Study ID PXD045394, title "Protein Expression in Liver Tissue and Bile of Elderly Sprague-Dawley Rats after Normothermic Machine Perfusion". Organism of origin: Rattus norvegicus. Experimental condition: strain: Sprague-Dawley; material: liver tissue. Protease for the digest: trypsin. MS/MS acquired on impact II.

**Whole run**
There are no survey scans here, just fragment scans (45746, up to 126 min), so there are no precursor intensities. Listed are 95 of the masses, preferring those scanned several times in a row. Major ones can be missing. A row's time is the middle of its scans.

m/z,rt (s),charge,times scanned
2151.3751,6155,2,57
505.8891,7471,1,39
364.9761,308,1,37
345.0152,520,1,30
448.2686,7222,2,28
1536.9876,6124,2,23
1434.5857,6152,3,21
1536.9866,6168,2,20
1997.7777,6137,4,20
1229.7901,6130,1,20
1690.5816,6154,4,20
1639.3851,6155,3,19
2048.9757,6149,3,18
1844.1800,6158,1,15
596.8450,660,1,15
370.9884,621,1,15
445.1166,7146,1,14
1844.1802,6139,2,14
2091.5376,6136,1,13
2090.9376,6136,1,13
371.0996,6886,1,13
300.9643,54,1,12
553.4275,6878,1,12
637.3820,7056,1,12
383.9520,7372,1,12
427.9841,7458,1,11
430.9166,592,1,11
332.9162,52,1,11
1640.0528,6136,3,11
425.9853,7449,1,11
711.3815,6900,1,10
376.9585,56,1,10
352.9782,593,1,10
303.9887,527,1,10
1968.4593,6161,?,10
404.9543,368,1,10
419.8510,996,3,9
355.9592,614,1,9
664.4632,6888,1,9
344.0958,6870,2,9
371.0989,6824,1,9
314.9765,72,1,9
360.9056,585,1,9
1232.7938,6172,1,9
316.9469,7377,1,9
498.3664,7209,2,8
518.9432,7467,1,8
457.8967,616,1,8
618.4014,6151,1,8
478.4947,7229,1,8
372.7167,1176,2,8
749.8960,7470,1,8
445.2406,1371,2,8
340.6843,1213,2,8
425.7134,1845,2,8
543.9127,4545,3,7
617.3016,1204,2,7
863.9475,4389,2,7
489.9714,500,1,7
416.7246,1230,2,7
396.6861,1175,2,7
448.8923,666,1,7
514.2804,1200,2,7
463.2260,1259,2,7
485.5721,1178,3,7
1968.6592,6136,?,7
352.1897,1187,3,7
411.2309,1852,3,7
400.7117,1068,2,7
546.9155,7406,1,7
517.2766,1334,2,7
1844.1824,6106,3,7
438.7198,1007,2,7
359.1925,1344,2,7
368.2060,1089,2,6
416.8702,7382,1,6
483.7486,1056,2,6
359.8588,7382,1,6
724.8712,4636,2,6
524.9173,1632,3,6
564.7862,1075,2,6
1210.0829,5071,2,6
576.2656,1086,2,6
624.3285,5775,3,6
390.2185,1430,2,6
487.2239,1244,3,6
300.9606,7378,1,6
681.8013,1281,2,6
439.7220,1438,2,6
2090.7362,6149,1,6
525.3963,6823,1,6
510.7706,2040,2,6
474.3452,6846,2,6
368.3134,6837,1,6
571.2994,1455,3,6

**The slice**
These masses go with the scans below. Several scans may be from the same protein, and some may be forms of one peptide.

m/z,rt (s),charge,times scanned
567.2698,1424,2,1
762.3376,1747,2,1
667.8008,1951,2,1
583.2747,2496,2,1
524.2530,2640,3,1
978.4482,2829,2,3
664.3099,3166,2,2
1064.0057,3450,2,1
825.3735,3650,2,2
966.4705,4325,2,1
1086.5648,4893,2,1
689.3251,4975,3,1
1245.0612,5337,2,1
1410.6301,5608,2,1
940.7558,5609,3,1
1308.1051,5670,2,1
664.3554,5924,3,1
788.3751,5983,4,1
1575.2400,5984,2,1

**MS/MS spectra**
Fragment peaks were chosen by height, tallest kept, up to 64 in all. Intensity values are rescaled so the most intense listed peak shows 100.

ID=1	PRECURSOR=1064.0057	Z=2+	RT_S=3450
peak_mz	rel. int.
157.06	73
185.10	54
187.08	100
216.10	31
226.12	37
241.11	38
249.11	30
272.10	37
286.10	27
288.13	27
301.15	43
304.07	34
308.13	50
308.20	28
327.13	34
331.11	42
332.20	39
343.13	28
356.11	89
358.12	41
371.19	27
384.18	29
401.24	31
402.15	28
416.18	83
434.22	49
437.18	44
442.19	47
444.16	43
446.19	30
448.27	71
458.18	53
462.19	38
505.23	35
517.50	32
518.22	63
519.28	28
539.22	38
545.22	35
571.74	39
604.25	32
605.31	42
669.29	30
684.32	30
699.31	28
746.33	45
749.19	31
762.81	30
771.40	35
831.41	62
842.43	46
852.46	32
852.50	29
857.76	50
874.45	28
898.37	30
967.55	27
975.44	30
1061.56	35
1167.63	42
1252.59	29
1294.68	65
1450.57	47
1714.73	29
First choice: AASADSTTEGAPTDGFTVLSTK
Certainty: 0.60
Alternative assignments: something unlisted (prob. 0.40)
From: Core histone macro-H2A.1 (Macroh2a1, Q02874), if the peptide is right
Interpreted peaks: y4 (448.27); b4 (301.15); b5 (416.18); b7 (604.25)

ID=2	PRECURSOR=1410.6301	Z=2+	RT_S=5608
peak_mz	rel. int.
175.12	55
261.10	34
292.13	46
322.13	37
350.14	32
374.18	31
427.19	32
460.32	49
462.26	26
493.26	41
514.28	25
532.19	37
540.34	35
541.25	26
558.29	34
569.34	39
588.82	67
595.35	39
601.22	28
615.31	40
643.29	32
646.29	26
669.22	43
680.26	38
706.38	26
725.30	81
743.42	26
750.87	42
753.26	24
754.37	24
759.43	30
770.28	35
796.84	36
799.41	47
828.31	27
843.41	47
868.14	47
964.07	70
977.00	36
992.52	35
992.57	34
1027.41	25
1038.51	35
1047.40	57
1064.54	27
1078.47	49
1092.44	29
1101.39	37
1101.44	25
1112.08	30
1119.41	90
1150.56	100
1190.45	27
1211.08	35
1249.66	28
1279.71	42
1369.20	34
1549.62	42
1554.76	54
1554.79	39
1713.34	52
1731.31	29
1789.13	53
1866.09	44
First choice: GYAFSEDGEYFAYGLSASGSDWVTIK
Certainty: 0.60
Alternative assignments: something unlisted (prob. 0.40)
From: Prolyl endopeptidase (Prep, O70196), if the peptide is right
Interpreted peaks: y9 (992.52); y11 (1150.56); y15 (1554.79); b3 (292.13); b10 (1119.41); y6-H2O (743.42)

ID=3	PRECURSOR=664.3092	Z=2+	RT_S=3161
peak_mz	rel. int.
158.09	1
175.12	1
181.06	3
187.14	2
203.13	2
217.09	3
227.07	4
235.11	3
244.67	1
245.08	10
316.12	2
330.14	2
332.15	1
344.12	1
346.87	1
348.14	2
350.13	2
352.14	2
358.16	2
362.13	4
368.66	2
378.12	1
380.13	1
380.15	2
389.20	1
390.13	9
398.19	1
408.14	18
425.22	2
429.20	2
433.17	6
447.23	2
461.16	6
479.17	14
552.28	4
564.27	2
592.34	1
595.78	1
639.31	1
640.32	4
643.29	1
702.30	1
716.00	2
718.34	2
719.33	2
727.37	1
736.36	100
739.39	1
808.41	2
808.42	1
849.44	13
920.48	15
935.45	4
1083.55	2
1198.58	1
First choice: EDYALPSYVDR
Certainty: 0.99
Alternative assignments: none in contention
From: Cytochrome c oxidase subunit 4 isoform 1, mitochondrial (Cox4i1, P10888)
Interpreted peaks: y1 (175.12); y4 (552.28); y5 (639.31); y6 (736.36); y7 (849.44); y7^2+ (425.22); y8 (920.48); y9 (1083.55); y10 (1198.58); b2 (245.08); b3 (408.14); b4 (479.17); y1-NH3 (158.09); y6-H2O (718.34); y6-NH3 (719.33); b2-H2O (227.07); b3-H2O (390.13); b4-H2O (461.16); a3 (380.15); int DYA (350.13)

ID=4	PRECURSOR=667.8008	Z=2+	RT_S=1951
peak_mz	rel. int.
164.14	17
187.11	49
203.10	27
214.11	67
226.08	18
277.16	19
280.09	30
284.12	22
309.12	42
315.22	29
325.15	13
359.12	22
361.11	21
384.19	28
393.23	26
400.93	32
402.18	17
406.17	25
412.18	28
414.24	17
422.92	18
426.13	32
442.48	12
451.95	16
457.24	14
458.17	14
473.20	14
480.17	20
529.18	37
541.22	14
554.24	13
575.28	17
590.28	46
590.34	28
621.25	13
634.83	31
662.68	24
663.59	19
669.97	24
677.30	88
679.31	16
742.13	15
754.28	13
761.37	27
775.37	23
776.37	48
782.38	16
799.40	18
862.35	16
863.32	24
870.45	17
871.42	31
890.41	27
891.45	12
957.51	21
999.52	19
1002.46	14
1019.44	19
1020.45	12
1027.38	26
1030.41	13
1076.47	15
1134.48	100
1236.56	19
First choice: VTDENVSDNWR
Certainty: 0.99
Alternative assignments: none in contention
From: Low molecular weight phosphotyrosine protein phosphatase (Acp1, P41498)
Interpreted peaks: y4 (590.28); y5 (677.30); y6 (776.37); y7 (890.41); y8 (1019.44); y9 (1134.48); b5-H2O (541.22)

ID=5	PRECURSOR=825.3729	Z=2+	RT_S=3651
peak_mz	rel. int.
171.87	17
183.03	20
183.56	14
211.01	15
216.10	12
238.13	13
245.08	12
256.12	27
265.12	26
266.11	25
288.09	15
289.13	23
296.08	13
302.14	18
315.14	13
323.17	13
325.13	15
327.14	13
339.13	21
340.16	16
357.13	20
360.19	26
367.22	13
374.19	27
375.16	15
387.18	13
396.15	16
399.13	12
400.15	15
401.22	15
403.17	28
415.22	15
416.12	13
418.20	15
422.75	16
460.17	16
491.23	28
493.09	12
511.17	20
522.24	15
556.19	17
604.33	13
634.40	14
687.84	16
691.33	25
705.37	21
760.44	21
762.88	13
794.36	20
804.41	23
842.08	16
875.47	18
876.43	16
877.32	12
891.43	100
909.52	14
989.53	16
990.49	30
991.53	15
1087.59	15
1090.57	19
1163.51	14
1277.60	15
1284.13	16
First choice: (ac)-ASTADGDVGETLGQMR
Certainty: 0.90
Alternative assignments: none in contention
From: Lysophospholipid acyltransferase 5 (Lpcat3, Q5FVN0)
Interpreted peaks: y5 (604.33); y6 (705.37); y8 (891.43); y9 (990.49); y12 (1277.60); b3 (302.14); y2-NH3 (289.13)

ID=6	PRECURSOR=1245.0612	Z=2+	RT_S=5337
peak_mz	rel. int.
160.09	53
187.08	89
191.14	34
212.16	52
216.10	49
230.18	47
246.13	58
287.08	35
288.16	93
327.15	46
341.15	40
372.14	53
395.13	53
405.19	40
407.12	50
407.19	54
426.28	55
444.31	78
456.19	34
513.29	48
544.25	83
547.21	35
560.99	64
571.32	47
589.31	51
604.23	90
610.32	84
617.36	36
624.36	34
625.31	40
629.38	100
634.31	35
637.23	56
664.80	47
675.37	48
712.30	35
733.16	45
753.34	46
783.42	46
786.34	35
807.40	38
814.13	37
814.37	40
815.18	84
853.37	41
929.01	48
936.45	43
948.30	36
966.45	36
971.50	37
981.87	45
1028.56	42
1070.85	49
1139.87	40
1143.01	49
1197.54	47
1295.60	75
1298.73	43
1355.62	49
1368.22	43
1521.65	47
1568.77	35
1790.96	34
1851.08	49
First choice: not identified

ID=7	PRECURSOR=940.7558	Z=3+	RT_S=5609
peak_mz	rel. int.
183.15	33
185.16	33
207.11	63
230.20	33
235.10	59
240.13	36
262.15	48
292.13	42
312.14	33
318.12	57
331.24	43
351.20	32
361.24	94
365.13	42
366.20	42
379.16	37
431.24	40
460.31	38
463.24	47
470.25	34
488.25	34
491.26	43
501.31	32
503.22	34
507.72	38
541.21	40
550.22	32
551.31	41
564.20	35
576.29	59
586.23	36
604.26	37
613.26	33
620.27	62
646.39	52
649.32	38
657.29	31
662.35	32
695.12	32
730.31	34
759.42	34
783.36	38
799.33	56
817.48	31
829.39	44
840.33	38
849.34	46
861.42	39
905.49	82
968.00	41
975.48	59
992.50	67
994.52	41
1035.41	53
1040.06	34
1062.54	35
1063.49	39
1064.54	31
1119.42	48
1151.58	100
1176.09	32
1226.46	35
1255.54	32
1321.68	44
First choice: GYAFSEDGEYFAYGLSASGSDWVTIK
Certainty: 0.90
Alternative assignments: none in contention
From: Prolyl endopeptidase (Prep, O70196)
Interpreted peaks: y3 (361.24); y4 (460.31); y5 (646.39); y8 (905.49); y9 (992.50); b3 (292.13); b10 (1119.42); y9-NH3 (975.48); y9-NH3^2+ (488.25)

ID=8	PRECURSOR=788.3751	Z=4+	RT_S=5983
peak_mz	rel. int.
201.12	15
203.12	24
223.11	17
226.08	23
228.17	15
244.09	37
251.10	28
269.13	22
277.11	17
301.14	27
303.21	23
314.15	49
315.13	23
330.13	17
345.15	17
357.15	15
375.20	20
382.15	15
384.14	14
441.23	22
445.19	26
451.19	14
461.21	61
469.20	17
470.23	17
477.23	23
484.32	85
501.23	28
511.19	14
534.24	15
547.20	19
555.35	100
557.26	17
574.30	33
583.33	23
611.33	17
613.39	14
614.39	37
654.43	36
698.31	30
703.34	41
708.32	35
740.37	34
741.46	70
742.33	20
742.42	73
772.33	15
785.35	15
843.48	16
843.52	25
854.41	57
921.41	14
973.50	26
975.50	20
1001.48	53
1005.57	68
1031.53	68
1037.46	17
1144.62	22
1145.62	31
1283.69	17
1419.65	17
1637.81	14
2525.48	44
First choice: NQAFIEMSTEEAANTMVNYYTSVAPVLR via the M+1 peak
Certainty: 0.75
Alternative assignments: NQAFIEMSTEEAAN(deam)TMVNYYTSVAPVLR (prob. 0.10); NQAFIEMSTEEAANTMVN(deam)YYTSVAPVLR (prob. 0.05)
From: Polypyrimidine tract-binding protein 1 (Ptbp1, Q00438)
Interpreted peaks (best match): y4 (484.32); y5 (555.35); y6 (654.43); y7 (741.46); y9 (1005.57); b3 (314.15); b4 (461.21); b5 (574.30); b6 (703.34); b8 (921.41); b2-NH3 (226.08); b5-NH3 (557.26); int EEA (330.13)

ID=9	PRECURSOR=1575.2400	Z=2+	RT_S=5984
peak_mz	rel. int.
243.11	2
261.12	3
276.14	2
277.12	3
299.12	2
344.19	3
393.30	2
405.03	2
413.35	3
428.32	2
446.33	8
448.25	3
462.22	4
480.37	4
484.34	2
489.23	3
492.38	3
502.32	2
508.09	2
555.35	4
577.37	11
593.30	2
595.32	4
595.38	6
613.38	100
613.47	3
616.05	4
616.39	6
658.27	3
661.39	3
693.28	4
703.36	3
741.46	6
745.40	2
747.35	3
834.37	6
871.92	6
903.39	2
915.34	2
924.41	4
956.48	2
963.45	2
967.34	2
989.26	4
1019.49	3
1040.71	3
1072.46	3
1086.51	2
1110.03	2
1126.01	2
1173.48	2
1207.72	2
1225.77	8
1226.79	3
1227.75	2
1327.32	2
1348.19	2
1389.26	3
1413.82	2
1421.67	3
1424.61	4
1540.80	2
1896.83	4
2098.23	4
First choice: NQAFIEMSTEEAANTMVNYYTSVAPVLR
Certainty: 0.60
Alternative assignments: something unlisted (prob. 0.40)
From: Polypyrimidine tract-binding protein 1 (Ptbp1, Q00438), if the peptide is right
Interpreted peaks: y5 (555.35); y7 (741.46); b2 (243.11); b7 (834.37); b8-H2O (903.39)

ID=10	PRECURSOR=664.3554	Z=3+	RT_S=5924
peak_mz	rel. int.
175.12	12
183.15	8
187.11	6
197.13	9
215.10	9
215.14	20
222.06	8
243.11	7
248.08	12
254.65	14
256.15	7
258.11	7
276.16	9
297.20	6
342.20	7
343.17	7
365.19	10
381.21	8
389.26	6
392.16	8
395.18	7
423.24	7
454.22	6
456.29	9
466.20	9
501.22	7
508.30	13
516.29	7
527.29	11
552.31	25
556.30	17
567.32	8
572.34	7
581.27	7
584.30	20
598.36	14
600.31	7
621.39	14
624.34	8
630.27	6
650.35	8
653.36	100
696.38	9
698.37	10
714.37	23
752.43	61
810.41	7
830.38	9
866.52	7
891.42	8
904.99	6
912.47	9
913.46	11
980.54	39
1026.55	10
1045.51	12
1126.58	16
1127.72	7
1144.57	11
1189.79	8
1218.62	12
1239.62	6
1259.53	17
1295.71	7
First choice: VQENLLASGVDLVTYITR
Certainty: 0.90
Alternative assignments: none in contention
From: V-type proton ATPase subunit C 1 (Atp6v1c1, Q5FVI6)
Interpreted peaks: y1 (175.12); y3 (389.26); y4 (552.31); y5 (653.36); y6 (752.43); y8 (980.54); b5 (584.30); b9 (912.47); b11 (1126.58)

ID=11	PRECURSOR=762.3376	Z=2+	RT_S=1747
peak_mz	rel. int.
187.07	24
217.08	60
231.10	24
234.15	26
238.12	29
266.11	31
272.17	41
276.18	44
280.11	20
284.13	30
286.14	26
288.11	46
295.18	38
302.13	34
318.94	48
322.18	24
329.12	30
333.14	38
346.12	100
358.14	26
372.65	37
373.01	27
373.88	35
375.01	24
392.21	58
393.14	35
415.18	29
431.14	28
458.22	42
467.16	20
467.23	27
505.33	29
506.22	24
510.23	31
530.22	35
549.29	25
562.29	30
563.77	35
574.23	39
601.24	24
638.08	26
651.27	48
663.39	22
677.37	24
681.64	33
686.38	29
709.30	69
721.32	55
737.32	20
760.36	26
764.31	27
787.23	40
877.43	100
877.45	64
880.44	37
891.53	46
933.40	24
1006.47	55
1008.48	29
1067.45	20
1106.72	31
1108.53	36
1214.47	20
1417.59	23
First choice: TDEATEGVEEAASSK
Certainty: 0.90
Alternative assignments: none in contention
From: Nucleolar RNA helicase 2 (Ddx21, Q3B8Q1)
Interpreted peaks: y2 (234.15); y4 (392.21); y7 (721.32); y9 (877.43); y10 (1006.47); b2 (217.08)

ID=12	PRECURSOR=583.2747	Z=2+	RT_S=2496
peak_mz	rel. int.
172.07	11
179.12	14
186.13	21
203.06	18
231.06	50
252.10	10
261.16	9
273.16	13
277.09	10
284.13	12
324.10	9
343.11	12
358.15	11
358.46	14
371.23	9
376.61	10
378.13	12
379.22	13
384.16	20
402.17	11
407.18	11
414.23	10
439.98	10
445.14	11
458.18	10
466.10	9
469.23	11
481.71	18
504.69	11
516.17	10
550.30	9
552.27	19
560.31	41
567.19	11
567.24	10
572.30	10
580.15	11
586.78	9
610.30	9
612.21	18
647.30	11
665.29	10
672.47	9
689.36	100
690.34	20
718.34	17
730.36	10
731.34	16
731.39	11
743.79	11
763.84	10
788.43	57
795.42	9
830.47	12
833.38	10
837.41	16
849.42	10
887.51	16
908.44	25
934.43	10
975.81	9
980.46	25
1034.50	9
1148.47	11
First choice: DDFVETGNIR
Certainty: 0.80
Alternative assignments: something unlisted (prob. 0.20)
From: Lysosome membrane protein 2 (Scarb2, P27615), if the peptide is right
Interpreted peaks: y5 (560.31); y6 (689.36); b2 (231.06); b3 (378.13)

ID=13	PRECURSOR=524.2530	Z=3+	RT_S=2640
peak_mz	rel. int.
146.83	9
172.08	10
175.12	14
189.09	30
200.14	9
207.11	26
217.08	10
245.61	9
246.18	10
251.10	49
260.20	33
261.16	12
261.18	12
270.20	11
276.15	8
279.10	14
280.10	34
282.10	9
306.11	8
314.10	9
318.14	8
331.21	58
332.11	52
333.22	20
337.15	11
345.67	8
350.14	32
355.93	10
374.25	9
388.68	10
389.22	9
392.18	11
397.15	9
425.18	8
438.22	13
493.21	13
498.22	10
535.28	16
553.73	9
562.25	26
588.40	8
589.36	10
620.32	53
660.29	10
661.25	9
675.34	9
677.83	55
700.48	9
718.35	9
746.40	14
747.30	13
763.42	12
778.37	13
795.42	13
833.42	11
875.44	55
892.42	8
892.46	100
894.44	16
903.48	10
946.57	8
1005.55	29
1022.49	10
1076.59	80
First choice: SEDYALPSYVDRR
Certainty: 0.99
Alternative assignments: none in contention
From: Cytochrome c oxidase subunit 4 isoform 1, mitochondrial (Cox4i1, P10888)
Interpreted peaks: y1 (175.12); y2 (331.21); y6 (795.42); y7 (892.46); y8 (1005.55); y9 (1076.59); y10^2+ (620.32); y11^2+ (677.83); b2 (217.08); b3 (332.11); y6-NH3 (778.37); y7-NH3 (875.44); y7-NH3^2+ (438.22); b3-H2O (314.10); a2 (189.09); int SY (251.10); int DY (279.10); int DYA (350.14); int PSYVD (562.25); int PSYVDR (718.35)

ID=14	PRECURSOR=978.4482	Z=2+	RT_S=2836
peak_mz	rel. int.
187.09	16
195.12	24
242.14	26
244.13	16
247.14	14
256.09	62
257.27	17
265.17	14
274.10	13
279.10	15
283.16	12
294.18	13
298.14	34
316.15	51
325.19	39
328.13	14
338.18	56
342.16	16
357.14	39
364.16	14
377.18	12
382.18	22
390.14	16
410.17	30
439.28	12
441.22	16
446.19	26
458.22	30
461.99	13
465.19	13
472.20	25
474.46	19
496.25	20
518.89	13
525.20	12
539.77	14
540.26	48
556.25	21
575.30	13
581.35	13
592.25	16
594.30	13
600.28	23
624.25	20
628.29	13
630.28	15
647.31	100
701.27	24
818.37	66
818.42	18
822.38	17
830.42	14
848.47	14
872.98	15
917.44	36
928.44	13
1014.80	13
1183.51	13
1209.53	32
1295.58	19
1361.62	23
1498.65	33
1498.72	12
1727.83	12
First choice: IDSAATSTYEVGNPPDYR
Certainty: 0.90
Alternative assignments: none in contention
From: Low molecular weight phosphotyrosine protein phosphatase (Acp1, P41498)
Interpreted peaks: y2 (338.18); y5 (647.31); y7 (818.37); y8 (917.44); y10 (1209.53); y13 (1498.65); b3 (316.15); b5 (458.22); y5-NH3 (630.28); b3-H2O (298.14); b7-H2O (628.29)

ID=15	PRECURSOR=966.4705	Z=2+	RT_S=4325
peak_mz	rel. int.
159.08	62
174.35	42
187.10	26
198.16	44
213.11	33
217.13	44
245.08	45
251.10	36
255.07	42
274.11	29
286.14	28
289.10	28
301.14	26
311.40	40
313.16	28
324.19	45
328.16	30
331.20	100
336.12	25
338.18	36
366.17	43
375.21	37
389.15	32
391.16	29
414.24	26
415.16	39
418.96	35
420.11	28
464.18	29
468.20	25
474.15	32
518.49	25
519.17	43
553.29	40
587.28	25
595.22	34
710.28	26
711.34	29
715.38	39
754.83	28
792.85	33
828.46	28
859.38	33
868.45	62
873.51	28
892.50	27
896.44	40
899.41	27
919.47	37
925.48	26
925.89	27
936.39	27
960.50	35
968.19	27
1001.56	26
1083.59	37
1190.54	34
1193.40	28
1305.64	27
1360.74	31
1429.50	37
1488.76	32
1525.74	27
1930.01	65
First choice: GIDASDYQTIQVFYPSK
Certainty: 0.90
Alternative assignments: none in contention
From: Prolyl endopeptidase (Prep, O70196)
Interpreted peaks: y3 (331.20); y7 (868.45); y12 (1488.76); b3 (286.14)

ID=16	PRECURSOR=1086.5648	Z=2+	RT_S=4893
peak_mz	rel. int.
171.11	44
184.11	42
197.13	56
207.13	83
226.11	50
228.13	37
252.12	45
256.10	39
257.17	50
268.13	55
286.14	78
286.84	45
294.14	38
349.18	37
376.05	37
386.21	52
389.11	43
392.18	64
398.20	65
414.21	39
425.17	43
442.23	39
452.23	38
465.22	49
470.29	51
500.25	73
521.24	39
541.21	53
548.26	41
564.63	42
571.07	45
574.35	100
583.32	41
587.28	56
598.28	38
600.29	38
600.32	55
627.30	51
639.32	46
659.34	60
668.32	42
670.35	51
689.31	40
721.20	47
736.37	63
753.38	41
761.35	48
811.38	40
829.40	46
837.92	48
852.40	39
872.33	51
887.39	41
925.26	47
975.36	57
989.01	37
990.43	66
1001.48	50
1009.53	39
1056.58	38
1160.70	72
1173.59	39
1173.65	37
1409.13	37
First choice: TPSVNTIDTAPLSSVDSLINK
Certainty: 0.60
Alternative assignments: something unlisted (prob. 0.40)
From: Cingulin (Cgn, A0ABK0LBY8), if the peptide is right
Interpreted peaks: y5 (574.35); b3 (286.14); b6 (600.29); y4-NH3 (470.29); b3-H2O (268.13); b8-NH3 (811.38); a2 (171.11)

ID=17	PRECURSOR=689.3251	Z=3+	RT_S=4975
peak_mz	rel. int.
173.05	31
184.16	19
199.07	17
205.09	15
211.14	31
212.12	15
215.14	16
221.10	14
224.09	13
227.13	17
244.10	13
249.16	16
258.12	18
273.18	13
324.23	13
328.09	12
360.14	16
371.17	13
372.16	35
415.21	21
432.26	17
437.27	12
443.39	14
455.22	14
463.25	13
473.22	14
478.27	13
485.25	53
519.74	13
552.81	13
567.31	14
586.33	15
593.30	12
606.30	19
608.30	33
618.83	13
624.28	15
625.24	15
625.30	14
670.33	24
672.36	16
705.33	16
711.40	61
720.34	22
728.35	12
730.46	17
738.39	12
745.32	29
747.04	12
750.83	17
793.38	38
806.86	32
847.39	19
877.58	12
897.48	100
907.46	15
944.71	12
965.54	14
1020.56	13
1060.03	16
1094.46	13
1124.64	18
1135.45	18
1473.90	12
First choice: unassigned

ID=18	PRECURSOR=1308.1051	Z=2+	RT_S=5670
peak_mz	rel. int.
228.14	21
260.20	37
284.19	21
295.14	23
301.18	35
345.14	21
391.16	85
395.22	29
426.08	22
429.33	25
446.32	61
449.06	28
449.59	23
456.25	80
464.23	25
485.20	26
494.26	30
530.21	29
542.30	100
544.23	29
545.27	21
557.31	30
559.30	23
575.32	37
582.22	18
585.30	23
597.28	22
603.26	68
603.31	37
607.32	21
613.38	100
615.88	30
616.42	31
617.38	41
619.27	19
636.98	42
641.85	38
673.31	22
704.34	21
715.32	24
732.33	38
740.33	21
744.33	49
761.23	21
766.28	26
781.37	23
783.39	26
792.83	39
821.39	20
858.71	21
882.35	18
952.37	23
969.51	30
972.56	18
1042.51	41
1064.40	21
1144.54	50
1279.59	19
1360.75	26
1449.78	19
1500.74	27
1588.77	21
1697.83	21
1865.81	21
First choice: LIDNFEGEYDYITNEGTVFTFK
Certainty: 0.90
Alternative assignments: none in contention
From: Prolyl endopeptidase (Prep, O70196)
Interpreted peaks: y3 (395.22); y4 (542.30); y9 (1042.51); y14 (1697.83); b4 (456.25); b5 (603.31); b5-H2O (585.30); b6-NH3 (715.32); a5 (575.32)

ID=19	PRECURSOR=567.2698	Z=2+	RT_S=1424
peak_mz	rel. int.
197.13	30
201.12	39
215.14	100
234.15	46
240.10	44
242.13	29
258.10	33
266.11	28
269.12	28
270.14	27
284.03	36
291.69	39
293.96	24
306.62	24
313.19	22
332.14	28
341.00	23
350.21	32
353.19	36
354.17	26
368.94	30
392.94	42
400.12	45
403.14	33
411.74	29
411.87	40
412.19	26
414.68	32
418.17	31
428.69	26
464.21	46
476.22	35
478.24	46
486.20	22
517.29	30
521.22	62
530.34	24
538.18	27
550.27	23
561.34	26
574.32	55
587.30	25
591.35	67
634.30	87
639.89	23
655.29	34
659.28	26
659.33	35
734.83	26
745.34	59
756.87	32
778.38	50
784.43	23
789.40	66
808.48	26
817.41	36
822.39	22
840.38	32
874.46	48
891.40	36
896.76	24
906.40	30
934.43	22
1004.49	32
First choice: ELEQIGDDSK
Certainty: 0.99
Alternative assignments: none in contention
From: Cingulin (Cgn, A0ABK0LBY8)
Interpreted peaks: y4 (464.21); y5 (521.22); y6 (634.30); y8 (891.40); y9 (1004.49); y3-NH3 (332.14); y7-NH3 (745.34); b3-H2O (354.17); a2 (215.14)

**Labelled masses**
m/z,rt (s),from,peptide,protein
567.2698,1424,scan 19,ELEQIGDDSK,Cgn
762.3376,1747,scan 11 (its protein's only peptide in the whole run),TDEATEGVEEAASSK,Ddx21 (rests on one peptide)
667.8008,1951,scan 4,VTDENVSDNWR,Acp1
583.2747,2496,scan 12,DDFVETGNIR (uncertain),"Scarb2, if the peptide is right"
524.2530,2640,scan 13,SEDYALPSYVDRR,Cox4i1
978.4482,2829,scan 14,IDSAATSTYEVGNPPDYR,Acp1
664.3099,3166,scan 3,EDYALPSYVDR,Cox4i1
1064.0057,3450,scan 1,AASADSTTEGAPTDGFTVLSTK (uncertain),"Macroh2a1, if the peptide is right"
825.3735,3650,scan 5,(ac)-ASTADGDVGETLGQMR,Lpcat3
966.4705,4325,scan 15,GIDASDYQTIQVFYPSK,Prep
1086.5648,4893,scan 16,TPSVNTIDTAPLSSVDSLINK (uncertain),"Cgn, if the peptide is right"
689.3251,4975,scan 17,not assigned,-
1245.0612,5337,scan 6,not assigned,-
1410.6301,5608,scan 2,GYAFSEDGEYFAYGLSASGSDWVTIK (uncertain),"Prep, if the peptide is right"
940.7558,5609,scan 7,GYAFSEDGEYFAYGLSASGSDWVTIK,Prep
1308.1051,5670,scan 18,LIDNFEGEYDYITNEGTVFTFK,Prep
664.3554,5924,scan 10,VQENLLASGVDLVTYITR,Atp6v1c1
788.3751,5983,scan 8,NQAFIEMSTEEAANTMVNYYTSVAPVLR via the M+1 peak (uncertain),Ptbp1
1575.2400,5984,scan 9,NQAFIEMSTEEAANTMVNYYTSVAPVLR (uncertain),"Ptbp1, if the peptide is right"

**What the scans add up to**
- Scans 3 and 13: 2 peptides of Cytochrome c oxidase subunit 4 isoform 1, mitochondrial (Cox4i1, P10888). These scans cover residues 30-42 of its 169 residues.
- Scans 4 and 14: 2 peptides of Low molecular weight phosphotyrosine protein phosphatase (Acp1, P41498). These scans cover residues 31-59 of its 158 residues.
- Scans 7, 15 and 18: 3 peptides of Prolyl endopeptidase (Prep, O70196). These scans cover residues 129-154, 282-303 and 429-445 of its 710 residues. Scan 2 may belong here too.